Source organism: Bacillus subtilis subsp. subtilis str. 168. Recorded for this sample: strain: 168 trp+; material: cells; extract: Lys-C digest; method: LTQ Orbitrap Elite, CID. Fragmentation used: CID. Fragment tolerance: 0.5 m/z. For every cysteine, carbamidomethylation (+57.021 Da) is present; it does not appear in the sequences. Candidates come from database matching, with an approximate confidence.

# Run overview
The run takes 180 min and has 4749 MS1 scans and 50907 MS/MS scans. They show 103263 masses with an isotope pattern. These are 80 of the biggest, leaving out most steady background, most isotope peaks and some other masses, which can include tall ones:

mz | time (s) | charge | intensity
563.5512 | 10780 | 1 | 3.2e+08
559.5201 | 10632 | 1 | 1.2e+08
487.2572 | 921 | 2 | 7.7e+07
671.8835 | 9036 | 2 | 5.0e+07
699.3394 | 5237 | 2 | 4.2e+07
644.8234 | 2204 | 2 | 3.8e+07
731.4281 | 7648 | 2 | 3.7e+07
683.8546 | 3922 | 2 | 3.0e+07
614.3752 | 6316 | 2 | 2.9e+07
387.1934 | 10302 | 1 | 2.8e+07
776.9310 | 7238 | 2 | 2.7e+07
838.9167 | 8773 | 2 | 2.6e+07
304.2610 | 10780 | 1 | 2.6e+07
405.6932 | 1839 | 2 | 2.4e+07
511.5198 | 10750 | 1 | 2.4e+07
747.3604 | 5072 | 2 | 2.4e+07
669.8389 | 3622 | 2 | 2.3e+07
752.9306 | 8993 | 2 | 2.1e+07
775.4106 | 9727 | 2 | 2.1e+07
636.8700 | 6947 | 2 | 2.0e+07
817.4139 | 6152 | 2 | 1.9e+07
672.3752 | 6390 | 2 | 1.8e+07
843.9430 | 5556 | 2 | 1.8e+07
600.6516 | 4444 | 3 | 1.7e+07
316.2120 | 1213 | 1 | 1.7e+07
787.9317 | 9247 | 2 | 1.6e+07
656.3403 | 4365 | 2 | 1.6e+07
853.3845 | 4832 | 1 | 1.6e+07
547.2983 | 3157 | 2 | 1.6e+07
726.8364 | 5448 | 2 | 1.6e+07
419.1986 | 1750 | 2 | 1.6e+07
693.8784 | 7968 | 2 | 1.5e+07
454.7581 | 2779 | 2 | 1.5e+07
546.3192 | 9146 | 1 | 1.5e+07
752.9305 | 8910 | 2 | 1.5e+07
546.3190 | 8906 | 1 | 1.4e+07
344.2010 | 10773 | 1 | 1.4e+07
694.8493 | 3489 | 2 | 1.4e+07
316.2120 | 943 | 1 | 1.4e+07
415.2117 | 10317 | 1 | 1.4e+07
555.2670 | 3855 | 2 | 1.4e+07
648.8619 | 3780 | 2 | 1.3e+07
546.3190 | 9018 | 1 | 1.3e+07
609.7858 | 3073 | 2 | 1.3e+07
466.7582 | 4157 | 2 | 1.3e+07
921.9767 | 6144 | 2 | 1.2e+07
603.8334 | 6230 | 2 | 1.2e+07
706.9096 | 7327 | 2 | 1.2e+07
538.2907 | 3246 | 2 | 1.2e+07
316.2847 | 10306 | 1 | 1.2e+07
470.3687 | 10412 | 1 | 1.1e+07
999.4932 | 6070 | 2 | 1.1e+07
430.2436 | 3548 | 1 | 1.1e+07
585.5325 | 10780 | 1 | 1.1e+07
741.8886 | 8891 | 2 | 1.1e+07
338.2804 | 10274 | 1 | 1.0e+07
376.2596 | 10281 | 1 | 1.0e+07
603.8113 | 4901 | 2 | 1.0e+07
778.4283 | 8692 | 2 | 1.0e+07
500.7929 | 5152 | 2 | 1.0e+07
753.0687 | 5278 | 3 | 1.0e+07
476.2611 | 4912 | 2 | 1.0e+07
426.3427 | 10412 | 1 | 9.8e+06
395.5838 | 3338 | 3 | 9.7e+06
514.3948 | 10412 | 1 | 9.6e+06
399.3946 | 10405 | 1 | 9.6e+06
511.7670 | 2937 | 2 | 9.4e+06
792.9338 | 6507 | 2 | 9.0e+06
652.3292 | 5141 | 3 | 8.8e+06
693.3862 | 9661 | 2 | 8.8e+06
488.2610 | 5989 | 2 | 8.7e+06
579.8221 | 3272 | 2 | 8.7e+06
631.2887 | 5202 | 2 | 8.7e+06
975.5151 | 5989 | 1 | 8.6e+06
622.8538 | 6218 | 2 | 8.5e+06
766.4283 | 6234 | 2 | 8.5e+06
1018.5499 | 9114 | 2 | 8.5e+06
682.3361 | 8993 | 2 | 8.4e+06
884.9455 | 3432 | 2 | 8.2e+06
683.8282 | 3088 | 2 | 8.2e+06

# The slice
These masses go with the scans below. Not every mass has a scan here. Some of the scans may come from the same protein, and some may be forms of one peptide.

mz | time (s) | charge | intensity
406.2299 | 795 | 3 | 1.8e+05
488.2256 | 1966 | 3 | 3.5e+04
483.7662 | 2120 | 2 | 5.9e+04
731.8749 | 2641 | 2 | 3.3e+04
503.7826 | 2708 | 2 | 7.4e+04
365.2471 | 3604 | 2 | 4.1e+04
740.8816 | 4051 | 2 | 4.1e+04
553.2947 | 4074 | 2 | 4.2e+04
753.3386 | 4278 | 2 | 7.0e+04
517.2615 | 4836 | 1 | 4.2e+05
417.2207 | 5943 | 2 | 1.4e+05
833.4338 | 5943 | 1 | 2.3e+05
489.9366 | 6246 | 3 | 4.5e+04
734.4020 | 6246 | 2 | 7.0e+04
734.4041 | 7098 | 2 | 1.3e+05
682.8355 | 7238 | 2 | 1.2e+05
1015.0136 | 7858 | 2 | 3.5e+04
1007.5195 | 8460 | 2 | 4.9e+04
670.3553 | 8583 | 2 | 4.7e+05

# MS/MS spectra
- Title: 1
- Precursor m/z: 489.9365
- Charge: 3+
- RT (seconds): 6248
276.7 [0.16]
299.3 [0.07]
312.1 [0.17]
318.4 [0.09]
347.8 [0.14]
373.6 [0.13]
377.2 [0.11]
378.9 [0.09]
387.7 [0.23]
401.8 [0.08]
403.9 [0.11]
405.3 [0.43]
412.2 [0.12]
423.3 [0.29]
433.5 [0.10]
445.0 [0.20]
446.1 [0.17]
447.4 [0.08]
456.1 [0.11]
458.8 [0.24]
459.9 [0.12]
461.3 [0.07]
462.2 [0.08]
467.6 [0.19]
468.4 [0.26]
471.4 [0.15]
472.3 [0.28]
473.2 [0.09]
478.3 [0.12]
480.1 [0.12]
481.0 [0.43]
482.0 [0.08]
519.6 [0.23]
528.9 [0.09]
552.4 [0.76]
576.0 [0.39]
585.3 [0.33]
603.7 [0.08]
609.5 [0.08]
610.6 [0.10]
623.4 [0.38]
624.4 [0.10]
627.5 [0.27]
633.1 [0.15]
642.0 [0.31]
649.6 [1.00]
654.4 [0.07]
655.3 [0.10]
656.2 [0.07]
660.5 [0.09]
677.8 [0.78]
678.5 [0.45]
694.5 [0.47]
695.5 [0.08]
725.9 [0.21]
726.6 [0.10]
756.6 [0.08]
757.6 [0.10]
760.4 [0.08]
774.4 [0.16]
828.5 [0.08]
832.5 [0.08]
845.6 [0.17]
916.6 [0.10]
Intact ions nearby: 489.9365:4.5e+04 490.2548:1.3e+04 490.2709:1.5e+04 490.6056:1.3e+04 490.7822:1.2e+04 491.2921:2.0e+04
Labelled peaks: b3 (299.3), y2 (318.4), y6^2+ (347.8), b7-H2O^2+ (378.9), y3 (405.3), b8^2+ (423.3), b9^2+ (458.8), y9^2+ (528.9), y4 (552.4), b11^2+ (576.0), y10^2+ (585.3), y5 (623.4), y5 isotope (624.4), b6 (627.5), y11^2+ (642.0), y6 (694.5), y6 isotope (695.5), b7-H2O (756.6), b7 (774.4), b8-NH3 (828.5), b8 (845.6), b9 (916.6)
Best match: ANLINTFAAFSK(carb)K
Chance of being right: 85%

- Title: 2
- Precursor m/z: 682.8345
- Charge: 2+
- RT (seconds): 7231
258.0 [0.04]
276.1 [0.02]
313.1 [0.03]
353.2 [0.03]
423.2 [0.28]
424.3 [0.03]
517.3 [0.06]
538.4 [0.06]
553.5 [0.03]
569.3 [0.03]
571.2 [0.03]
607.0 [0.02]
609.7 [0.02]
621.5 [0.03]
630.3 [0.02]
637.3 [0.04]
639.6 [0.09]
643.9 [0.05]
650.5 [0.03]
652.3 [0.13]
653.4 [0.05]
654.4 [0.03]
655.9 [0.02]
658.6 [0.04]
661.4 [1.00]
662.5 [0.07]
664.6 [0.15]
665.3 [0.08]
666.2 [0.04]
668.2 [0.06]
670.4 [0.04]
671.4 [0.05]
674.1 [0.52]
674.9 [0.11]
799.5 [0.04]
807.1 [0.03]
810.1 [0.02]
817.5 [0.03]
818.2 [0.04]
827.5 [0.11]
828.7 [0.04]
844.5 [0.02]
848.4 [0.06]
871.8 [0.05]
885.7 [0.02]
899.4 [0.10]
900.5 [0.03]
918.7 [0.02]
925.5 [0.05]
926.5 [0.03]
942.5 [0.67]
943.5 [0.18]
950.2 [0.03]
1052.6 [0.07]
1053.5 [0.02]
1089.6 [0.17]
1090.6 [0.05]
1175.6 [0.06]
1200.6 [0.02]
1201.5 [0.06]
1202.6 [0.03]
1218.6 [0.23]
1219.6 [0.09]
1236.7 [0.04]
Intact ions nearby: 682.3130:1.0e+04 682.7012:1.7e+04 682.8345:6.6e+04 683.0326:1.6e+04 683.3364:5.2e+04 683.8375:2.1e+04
Labelled peaks: y2 (276.1), b2 (313.1), b3-NH3 (353.2), y3 (423.2), y3 isotope (424.3), b4 (517.3), y4 (538.4), a5 (652.3), p-H2O^2+ (674.1), b6 (827.5), b6 isotope (828.7), y6 (848.4), b7-NH3 (925.5), b7-NH3 isotope (926.5), b7 (942.5), b7 isotope (943.5), y8 (1052.6), y8 isotope (1053.5), b8 (1089.6), b8 isotope (1090.6), b9-H2O (1200.6), b9-NH3 (1201.5), b9-NH3 isotope (1202.6), b9 (1218.6), b9 isotope (1219.6)
Best match: (carb)-LRGFYFDFEK
Chance of being right: 85%

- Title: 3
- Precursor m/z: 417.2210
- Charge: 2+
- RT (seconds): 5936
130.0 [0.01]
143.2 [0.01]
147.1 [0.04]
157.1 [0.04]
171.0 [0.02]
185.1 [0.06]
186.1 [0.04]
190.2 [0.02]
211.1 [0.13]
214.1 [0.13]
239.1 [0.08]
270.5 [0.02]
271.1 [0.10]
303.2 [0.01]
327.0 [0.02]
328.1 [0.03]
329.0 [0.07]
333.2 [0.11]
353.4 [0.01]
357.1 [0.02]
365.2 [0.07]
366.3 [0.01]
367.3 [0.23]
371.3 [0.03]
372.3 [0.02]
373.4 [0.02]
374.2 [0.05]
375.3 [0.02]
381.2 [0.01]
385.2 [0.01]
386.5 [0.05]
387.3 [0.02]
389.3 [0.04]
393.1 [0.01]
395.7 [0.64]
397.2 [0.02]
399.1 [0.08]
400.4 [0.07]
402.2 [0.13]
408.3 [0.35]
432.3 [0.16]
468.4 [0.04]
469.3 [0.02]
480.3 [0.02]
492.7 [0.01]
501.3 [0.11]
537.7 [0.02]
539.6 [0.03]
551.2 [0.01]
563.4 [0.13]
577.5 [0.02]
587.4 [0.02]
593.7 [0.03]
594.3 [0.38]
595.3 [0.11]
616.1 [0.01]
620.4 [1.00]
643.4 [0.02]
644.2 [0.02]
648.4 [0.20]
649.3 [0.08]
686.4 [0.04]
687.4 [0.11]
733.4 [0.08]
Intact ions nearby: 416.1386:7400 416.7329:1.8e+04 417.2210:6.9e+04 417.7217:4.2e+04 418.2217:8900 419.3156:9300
Labelled peaks: y1 (147.1), b2 (214.1), b3 (271.1), y2 (333.2), y6^2+ (367.3), a4 (374.2), b4 (402.2), p-H2O^2+ (408.3), y3 (432.3), b5 (501.3), y4 (563.4), y5 (620.4), b6 (687.4), y6 (733.4)
Best match: (carb)-GIGMVWK
Chance of being right: 85%

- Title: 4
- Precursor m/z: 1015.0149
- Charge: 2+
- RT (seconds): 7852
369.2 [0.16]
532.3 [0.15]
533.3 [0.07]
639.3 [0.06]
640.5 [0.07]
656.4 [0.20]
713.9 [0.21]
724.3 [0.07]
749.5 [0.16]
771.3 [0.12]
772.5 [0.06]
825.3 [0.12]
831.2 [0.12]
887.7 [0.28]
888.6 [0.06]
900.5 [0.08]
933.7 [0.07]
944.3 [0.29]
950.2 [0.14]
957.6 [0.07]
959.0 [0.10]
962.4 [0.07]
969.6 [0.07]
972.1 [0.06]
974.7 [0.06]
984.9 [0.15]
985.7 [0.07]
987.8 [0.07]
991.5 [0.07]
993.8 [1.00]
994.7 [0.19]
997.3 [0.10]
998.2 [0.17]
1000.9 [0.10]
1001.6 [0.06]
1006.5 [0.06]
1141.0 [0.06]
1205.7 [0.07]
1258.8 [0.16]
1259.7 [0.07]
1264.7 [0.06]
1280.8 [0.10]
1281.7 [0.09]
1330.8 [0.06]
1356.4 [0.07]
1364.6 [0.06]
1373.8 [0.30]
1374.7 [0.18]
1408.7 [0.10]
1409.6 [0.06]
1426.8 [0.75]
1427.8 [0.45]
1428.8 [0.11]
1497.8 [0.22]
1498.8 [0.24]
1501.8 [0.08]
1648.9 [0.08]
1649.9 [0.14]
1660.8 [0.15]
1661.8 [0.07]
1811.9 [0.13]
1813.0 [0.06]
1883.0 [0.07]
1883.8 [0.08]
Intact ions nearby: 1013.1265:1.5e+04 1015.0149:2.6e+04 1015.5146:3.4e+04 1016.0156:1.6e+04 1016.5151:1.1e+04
Labelled peaks: b3 (369.2), b4 (532.3), b4 isotope (533.3), y5-NH3 (639.3), y5 (656.4), y11^2+ (713.9), y12^2+ (749.5), y6 (771.3), y6 isotope (772.5), y13^2+ (831.2), y14^2+ (887.7), y15^2+ (944.3), b8-H2O (969.6), b8 (987.8), b10 (1258.8), b10 isotope (1259.7), b11 (1373.8), b11 isotope (1374.7), y11-H2O (1408.7), y11 (1426.8), y11 isotope (1427.8), y12 (1497.8), y12 isotope (1498.8), b12 (1501.8), b13 (1648.9), y13 (1660.8), y13 isotope (1661.8), b14 (1811.9), b14 isotope (1813.0), b15 (1883.0), b15 isotope (1883.8)
Best match: (carb)-VILYAPTWRDDQFYAK
Chance of being right: 90%

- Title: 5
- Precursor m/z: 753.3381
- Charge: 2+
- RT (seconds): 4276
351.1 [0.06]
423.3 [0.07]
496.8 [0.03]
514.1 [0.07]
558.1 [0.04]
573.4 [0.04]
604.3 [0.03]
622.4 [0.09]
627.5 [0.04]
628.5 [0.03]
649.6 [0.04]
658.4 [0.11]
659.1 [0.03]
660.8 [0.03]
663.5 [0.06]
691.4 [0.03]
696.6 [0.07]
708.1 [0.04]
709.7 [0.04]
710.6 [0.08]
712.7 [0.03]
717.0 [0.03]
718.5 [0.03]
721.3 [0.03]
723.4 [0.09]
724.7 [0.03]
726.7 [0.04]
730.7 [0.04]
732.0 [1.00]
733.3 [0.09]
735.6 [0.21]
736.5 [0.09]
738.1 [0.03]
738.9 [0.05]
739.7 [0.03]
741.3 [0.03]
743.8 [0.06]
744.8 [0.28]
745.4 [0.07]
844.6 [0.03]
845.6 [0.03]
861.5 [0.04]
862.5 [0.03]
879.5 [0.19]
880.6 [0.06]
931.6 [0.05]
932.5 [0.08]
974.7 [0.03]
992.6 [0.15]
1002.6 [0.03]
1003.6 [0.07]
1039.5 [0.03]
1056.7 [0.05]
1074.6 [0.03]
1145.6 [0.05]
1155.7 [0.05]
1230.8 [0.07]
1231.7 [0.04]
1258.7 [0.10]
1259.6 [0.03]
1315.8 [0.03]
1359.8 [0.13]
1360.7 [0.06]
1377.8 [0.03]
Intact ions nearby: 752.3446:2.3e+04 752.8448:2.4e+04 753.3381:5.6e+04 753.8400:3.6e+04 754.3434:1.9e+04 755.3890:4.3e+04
Labelled peaks: b2 (351.1), b3 (514.1), b4 (627.5), y11^2+ (658.4), y6 (663.5), y7-NH3 (733.3), p-H2O^2+ (744.8), y8-H2O (861.5), y8 (879.5), y8 isotope (880.6), y9-H2O (974.7), y9 (992.6), b8-NH3 (1039.5), b8 (1056.7), y10 (1155.7), b10 (1230.8), b10 isotope (1231.7), b11 (1359.8), b11 isotope (1360.7)
Best match: (carb)-FCYLESGRSSEK
Chance of being right: 85%

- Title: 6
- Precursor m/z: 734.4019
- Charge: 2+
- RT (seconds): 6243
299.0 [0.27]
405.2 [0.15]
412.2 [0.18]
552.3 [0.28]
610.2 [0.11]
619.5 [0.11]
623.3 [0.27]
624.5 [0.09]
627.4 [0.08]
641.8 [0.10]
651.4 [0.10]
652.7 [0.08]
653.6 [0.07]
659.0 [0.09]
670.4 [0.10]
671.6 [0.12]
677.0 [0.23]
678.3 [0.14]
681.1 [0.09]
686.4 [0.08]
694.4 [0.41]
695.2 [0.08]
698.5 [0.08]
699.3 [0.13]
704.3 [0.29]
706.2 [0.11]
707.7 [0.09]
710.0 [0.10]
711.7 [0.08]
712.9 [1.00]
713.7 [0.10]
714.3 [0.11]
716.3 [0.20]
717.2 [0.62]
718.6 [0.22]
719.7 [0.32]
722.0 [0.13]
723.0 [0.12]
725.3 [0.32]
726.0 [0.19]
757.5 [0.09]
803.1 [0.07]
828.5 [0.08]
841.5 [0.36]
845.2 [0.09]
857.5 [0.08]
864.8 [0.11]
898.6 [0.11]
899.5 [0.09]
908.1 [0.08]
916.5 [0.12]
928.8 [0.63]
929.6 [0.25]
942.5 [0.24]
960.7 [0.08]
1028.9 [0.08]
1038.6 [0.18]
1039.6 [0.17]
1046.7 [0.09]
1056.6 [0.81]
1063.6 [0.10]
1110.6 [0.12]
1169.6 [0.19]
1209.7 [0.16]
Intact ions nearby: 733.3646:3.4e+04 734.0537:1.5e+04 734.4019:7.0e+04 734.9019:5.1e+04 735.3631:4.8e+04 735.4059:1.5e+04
Same neutral mass as scan 1, at another charge and at about the same time. Recurring here: that scan's b3, b6, b9, y3, y4, y5 and y6.
Labelled peaks: b3 (299.0), y3 (405.2), b4 (412.2), y4 (552.3), y5 (623.3), y5 isotope (624.5), b6 (627.4), y6 (694.4), y6 isotope (695.2), p-H2O^2+ (725.3), b7-NH3 (757.5), b8-NH3 (828.5), y7 (841.5), b9 (916.5), y8 (942.5), y9 (1056.6), b10 (1063.6), y10 (1169.6)
Best match: ANLINTFAAFSK(carb)K
Chance of being right: 85%

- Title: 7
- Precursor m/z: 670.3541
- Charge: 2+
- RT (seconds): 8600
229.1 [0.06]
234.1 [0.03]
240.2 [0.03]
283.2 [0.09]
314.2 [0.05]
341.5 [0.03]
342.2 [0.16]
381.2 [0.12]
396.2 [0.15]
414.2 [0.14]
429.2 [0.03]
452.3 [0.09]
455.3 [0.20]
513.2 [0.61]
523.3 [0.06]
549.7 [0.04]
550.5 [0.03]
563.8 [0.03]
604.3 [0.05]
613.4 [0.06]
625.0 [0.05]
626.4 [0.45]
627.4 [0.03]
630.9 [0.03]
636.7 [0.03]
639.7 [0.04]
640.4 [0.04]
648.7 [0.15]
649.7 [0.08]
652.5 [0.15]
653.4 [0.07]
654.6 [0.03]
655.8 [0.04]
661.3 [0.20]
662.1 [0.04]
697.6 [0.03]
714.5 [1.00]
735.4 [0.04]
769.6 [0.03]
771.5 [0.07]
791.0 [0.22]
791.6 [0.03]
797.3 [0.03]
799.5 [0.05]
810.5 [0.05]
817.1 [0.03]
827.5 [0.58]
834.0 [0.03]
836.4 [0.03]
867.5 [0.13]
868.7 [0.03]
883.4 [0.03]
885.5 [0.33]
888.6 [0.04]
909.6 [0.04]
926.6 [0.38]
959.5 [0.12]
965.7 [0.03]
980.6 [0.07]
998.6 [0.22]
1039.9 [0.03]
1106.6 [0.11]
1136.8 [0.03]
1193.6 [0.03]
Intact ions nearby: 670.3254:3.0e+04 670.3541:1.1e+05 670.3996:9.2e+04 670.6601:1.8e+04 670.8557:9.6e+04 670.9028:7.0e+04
Labelled peaks: b2 (229.1), y2 (234.1), a3 (314.2), b3 (342.2), y3 (381.2), y4 (452.3), b4 (455.3), y5 (523.3), y11^2+ (613.4), b6-H2O or y6-H2O (652.5), p-H2O^2+ (661.3), y7 (771.5), b7-H2O (799.5), y8-H2O (867.5), y8-H2O isotope (868.7), y8 (885.5), b8 (888.6), b9 (959.5), y9 (998.6), b10 (1106.6), b11 (1193.6)
Best match: (carb)-ANLINTFAAFSK
Chance of being right: 90%

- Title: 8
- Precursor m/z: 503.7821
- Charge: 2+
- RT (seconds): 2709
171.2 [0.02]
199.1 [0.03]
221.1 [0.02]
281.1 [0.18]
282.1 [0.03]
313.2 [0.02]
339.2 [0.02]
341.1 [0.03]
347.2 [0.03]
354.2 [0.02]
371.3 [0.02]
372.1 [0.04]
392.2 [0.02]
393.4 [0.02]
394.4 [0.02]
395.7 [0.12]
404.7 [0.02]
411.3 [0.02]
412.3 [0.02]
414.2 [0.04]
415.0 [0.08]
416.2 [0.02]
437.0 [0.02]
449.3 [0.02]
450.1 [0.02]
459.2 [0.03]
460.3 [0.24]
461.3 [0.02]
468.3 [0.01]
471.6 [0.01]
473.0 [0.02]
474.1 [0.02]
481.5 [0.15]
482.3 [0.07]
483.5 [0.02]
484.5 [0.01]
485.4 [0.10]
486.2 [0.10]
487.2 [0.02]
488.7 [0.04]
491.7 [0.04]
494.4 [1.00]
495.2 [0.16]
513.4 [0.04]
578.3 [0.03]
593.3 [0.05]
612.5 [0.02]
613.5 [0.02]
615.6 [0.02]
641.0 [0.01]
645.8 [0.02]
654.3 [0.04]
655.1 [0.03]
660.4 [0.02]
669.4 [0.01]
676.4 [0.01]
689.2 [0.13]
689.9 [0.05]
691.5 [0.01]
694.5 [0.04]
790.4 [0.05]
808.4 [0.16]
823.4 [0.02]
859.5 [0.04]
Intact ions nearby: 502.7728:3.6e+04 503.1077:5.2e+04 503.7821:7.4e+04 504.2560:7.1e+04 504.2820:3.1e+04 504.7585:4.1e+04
Labelled peaks: a2 (171.2), b2 (199.1), b3 (313.2), y3 (347.2), y7-H2O^2+ (395.7), b4 (414.2), a5 (485.4), y4 (494.4), b5 (513.4), y5 (593.3), y6 (694.5), y7-H2O (790.4), y7 (808.4), b8 (859.5)
Best match: VVNTVFKAE
Chance of being right: 99%

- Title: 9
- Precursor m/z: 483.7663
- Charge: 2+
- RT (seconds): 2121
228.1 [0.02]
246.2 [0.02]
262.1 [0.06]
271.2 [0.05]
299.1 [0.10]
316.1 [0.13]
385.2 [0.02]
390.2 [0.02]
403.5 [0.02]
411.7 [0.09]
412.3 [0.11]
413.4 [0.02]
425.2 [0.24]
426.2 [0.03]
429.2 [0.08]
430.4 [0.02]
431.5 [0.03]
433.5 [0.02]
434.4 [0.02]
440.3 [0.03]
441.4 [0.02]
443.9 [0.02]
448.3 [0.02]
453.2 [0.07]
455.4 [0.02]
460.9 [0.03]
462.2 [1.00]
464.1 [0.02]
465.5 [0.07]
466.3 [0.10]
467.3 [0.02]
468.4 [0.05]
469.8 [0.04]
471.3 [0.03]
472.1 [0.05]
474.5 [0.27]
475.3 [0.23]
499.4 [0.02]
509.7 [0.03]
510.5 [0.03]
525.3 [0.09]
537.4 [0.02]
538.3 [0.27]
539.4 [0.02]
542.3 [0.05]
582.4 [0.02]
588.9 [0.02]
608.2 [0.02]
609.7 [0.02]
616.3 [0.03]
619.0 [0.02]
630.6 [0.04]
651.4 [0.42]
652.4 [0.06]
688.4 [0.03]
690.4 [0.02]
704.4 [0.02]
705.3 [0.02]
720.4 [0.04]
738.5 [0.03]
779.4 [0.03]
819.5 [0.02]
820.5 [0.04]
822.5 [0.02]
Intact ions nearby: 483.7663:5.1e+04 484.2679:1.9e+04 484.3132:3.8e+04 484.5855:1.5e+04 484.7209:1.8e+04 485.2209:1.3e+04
Labelled peaks: y2 (262.1), b3-NH3 (299.1), b3 (316.1), y6^2+ (411.7), y3 (425.2), y3 isotope (426.2), b4 (429.2), b4 isotope (430.4), p-H2O^2+ (474.5), b5-NH3 (525.3), y4 (538.3), y4 isotope (539.4), b5 (542.3), y5 (651.4), y5 isotope (652.4), b6-NH3 (688.4), b6 (705.3), b7 (820.5), y6 (822.5)
Best match: SGK(carb)ILYDK
Chance of being right: 75%
Other candidates: (carb)-SGKILYDK (confidence 15%)

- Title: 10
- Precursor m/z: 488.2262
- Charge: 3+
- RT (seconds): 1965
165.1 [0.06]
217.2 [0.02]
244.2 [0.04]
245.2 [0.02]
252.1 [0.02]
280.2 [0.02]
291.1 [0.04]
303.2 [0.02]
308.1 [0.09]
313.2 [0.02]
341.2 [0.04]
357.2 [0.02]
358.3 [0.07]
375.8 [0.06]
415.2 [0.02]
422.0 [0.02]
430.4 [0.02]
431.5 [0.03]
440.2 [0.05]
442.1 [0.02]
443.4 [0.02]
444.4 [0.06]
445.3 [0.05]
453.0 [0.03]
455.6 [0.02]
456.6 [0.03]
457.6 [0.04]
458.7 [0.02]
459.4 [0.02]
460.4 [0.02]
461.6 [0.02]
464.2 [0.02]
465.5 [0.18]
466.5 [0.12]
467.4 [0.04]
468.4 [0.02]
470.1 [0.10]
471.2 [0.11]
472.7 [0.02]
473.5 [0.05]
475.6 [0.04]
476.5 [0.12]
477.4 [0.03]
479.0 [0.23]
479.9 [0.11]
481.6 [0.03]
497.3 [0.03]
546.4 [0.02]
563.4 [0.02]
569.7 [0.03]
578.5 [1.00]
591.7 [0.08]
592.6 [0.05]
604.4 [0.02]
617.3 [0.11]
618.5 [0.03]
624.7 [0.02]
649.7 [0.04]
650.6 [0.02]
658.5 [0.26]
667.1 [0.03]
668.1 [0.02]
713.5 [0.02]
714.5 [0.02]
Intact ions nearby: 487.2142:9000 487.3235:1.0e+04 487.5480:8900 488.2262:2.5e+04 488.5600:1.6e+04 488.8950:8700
Relative to scan 5, the neutral mass is about 43.00 Da lighter. Recurring here: that scan's y11^2+. Shifted by that mass: scan 5's b2 to 308.1, b3 to 471.2.
Labelled peaks: a2 (280.2), b2 (308.1), y7^2+ (375.8), y8^2+ (440.2), b3 (471.2), y10^2+ (578.5), y11^2+ (658.5)
Best match: FCYLESGRSSEK
Chance of being right: 99%

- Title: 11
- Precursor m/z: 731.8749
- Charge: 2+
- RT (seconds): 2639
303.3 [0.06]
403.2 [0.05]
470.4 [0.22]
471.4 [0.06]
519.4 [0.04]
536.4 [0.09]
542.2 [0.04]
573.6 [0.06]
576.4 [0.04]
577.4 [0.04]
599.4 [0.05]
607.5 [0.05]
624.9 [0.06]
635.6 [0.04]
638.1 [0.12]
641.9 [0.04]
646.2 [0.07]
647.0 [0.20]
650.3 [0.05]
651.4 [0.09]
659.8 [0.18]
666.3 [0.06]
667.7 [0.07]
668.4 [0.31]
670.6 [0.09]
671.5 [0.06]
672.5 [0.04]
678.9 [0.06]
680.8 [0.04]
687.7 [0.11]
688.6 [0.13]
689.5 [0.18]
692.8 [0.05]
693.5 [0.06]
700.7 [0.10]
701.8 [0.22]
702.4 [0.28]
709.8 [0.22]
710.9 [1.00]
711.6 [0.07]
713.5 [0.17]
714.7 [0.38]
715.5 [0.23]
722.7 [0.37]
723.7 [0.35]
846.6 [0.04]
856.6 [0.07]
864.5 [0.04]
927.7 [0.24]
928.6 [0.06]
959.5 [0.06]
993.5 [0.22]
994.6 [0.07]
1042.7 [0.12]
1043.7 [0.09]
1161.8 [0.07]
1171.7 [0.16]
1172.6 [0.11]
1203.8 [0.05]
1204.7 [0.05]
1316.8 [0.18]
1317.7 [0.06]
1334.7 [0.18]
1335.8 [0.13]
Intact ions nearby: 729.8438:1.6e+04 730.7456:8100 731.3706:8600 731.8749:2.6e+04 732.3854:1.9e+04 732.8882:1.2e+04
Labelled peaks: b3-H2O (403.2), y4 (470.4), y4 isotope (471.4), b4-NH3 (519.4), b4 (536.4), y10-H2O^2+ (577.4), y5 (599.4), b5 (607.5), p-H2O^2+ (722.7), b7-H2O (846.6), y7 (856.6), b7 (864.5), y8 (927.7), y8 isotope (928.6), b8 (993.5), b8 isotope (994.6), y9 (1042.7), y9 isotope (1043.7), y10 (1171.7), y10 isotope (1172.6), b11 (1316.8), y11 (1334.7), y11 isotope (1335.8)
Best match: KYEDAEQEPLLK
Chance of being right: 99%

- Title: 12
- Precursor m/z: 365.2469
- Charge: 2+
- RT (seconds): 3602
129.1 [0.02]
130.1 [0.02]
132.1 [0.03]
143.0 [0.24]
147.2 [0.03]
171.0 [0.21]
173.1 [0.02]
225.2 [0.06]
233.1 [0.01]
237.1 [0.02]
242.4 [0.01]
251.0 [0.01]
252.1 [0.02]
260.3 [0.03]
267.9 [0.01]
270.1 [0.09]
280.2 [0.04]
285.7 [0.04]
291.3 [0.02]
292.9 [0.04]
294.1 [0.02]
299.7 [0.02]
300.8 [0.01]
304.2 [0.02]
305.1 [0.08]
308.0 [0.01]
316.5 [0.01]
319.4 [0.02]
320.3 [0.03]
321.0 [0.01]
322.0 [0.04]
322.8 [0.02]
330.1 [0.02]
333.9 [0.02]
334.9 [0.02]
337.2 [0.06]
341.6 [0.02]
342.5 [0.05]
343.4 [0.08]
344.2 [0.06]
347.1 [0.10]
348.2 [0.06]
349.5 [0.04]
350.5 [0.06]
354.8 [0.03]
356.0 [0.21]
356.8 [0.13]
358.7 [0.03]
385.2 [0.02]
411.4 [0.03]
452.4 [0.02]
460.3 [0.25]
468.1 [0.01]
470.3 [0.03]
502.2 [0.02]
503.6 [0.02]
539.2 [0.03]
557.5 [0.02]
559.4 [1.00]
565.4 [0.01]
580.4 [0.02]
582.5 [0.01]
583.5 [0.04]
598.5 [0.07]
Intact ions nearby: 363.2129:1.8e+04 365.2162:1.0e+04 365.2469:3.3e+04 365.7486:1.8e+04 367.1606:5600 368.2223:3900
Labelled peaks: y1-NH3 (130.1), a2 (143.0), y1 (147.2), b2 (171.0), y2 (260.3), b3 (270.1), y4 (460.3), b5 (470.3), y5 (559.4), b6 (583.5)
Best match: GLVSIIK
Chance of being right: 99%

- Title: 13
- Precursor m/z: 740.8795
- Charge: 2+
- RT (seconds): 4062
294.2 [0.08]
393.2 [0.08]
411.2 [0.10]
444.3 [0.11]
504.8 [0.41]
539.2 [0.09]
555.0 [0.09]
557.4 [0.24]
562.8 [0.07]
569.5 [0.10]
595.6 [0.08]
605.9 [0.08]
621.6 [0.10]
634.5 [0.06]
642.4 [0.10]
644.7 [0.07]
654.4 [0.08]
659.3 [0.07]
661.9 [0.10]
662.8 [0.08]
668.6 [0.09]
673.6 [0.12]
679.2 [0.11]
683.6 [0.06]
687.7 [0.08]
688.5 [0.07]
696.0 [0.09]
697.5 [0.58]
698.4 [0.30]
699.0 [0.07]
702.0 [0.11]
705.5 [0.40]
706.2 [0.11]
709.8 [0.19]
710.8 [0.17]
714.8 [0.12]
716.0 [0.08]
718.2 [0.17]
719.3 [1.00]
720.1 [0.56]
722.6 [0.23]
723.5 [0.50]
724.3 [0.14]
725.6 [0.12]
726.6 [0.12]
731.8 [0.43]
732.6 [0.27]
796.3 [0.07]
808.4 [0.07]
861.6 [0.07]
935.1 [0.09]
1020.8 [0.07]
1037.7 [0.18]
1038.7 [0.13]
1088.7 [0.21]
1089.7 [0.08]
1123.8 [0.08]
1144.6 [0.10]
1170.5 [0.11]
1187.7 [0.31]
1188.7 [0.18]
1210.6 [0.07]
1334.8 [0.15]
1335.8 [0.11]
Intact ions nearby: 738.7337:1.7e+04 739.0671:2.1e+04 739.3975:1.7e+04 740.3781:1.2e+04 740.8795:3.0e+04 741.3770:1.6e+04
Labelled peaks: y2 (294.2), y3 (393.2), b4 (444.3), y9^2+ (555.0), p-H2O^2+ (731.8), b7 (796.3), y8-NH3 (1020.8), y8 (1037.7), y8 isotope (1038.7), b9 (1088.7), b9 isotope (1089.7), b10-NH3 (1170.5), b10 (1187.7), b10 isotope (1188.7), b11 (1334.8), b11 isotope (1335.8)
Best match: (carb)-TNNAPVRYEVFK
Chance of being right: 85%

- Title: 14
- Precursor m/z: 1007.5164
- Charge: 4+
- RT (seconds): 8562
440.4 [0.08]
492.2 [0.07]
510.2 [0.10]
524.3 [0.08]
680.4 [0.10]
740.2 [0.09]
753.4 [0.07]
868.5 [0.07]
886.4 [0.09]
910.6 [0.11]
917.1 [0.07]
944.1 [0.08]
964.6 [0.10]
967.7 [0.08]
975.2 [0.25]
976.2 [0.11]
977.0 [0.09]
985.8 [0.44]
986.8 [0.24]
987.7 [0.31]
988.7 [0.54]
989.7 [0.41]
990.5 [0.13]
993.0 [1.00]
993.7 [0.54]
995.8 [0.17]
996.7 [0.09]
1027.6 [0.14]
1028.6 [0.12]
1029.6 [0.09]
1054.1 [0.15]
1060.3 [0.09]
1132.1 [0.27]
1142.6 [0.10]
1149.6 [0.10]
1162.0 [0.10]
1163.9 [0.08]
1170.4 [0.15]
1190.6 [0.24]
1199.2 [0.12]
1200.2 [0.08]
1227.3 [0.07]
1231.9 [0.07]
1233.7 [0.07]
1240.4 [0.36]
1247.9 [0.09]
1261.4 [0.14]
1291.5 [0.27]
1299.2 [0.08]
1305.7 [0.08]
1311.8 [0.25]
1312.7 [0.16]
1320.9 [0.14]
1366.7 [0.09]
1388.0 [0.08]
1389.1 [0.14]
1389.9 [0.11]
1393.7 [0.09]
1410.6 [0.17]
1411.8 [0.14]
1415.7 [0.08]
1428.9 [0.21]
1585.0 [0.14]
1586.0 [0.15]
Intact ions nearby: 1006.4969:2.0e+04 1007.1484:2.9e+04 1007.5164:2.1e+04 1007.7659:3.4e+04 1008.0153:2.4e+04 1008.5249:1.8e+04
Labelled peaks: none made
Best match: not identified

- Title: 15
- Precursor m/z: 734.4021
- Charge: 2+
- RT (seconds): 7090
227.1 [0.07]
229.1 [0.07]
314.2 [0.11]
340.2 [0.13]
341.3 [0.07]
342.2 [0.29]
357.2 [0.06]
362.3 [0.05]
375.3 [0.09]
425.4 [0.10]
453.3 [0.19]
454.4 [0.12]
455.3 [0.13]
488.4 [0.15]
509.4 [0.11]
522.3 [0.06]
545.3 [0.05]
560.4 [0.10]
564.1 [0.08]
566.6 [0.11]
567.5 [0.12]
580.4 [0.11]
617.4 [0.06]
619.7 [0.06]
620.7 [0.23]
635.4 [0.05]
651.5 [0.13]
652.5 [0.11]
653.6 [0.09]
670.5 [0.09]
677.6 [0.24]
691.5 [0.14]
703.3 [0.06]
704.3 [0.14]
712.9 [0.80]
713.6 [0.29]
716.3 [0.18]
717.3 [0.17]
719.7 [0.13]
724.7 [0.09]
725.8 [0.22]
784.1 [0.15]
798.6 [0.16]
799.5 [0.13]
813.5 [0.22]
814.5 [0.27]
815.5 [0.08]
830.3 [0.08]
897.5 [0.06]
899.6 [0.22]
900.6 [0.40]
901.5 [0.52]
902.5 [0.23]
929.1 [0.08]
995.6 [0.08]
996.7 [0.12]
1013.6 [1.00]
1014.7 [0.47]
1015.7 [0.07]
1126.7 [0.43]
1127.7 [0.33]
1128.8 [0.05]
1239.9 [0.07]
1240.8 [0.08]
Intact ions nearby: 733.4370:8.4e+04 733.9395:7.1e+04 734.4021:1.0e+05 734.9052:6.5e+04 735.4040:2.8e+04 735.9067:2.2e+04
Relative to scan 7, the neutral mass is about 128.10 Da heavier. Recurring here: scan 7's b2, b3 and b4. Shifted by that mass: that scan's y2 to 362.3 (y3 here), y3 to 509.4 (y4 here), y4 to 580.4 (y5 here), y5 to 651.5 (y6 here), y7 to 899.6 (y8 here).
Labelled peaks: b2 (229.1), a3 (314.2), b3 (342.2), y3 (362.3), b4 (455.3), y4 (509.4), y10^2+ (564.1), y5 (580.4), y11^2+ (620.7), y6 (651.5), b6 (670.5), y12^2+ (677.6), p-H2O^2+ (725.8), y7 (798.6), y8 (899.6), y9-H2O (995.6), y9 (1013.6), y9 isotope (1014.7), y10 (1126.7), y10 isotope (1127.7), y11 (1239.9)
Best match: (carb)-ANLINTFAAFSKK
Chance of being right: 80%

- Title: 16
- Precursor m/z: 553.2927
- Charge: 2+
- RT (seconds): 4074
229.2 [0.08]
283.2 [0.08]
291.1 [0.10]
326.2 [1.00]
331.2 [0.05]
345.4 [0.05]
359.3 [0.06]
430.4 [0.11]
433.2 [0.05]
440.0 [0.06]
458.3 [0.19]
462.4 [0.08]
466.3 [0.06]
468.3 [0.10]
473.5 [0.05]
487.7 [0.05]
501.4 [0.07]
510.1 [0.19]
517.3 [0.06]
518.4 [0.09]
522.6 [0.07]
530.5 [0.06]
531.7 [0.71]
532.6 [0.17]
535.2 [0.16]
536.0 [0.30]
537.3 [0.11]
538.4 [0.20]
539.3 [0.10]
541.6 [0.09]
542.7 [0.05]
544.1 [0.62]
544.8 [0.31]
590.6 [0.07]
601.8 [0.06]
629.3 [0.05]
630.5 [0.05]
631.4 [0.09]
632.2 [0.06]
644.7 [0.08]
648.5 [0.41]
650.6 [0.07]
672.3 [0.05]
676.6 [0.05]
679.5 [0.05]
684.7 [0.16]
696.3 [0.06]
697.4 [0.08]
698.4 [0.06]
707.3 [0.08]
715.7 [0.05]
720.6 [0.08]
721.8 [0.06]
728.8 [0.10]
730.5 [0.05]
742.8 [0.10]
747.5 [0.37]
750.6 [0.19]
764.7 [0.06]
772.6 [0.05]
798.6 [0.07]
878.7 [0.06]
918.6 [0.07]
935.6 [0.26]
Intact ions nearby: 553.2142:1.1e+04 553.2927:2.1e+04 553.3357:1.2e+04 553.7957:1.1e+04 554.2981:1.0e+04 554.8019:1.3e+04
Labelled peaks: y3 (291.1), a4 (331.2), b4 (359.3), a5 (430.4), b5 (458.3), y4 (462.4), y8^2+ (468.3), p-H2O^2+ (544.1), y5-NH3 (631.4), y5 (648.5), y6-NH3 (730.5), y6 (747.5), y8-NH3 (918.6), y8 (935.6)
Best match: GIGMVWK(carb)SGK
Chance of being right: 85%

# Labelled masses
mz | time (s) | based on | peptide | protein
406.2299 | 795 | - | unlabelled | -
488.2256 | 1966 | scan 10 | FCYLESGRSSEK | tagF
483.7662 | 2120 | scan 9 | SGK(carb)ILYDK (site uncertain) | yfhC
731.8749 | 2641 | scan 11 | KYEDAEQEPLLK | tagF
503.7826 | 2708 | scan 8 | VVNTVFKAE | tagF
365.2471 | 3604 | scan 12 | GLVSIIK | tagF
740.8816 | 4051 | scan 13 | (carb)-TNNAPVRYEVFK | tagF
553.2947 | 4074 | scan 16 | GIGMVWK(carb)SGK | yfhC
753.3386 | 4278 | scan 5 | (carb)-FCYLESGRSSEK | tagF
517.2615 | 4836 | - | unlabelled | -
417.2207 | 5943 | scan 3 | (carb)-GIGMVWK | yfhC
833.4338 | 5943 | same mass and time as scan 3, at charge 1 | (carb)-GIGMVWK | yfhC
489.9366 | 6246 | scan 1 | ANLINTFAAFSK(carb)K | yfhC
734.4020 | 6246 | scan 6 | ANLINTFAAFSK(carb)K | yfhC
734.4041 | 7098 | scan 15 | (carb)-ANLINTFAAFSKK (uncertain) | yfhC, if the peptide is right
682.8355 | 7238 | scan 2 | (carb)-LRGFYFDFEK | tagF
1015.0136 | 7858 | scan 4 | (carb)-VILYAPTWRDDQFYAK | tagF
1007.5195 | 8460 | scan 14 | unlabelled | -
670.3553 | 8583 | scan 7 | (carb)-ANLINTFAAFSK | yfhC

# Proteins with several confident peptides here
- Scans 1, 3, 6, 7, 9 and 16: 5 peptides of Putative NAD(P)H nitroreductase YfhC (yfhC, O31571). These scans cover residues 67-79 and 138-152 of its 194 residues. Scan 15 may belong here too.
- Scans 2, 4, 5, 8, 10, 11, 12 and 13: 7 peptides of Teichoic acid poly(glycerol phosphate) polymerase (tagF, P13485). These scans cover residues 117-128, 299-317, 568-583, 679-688 and 726-746 of its 746 residues.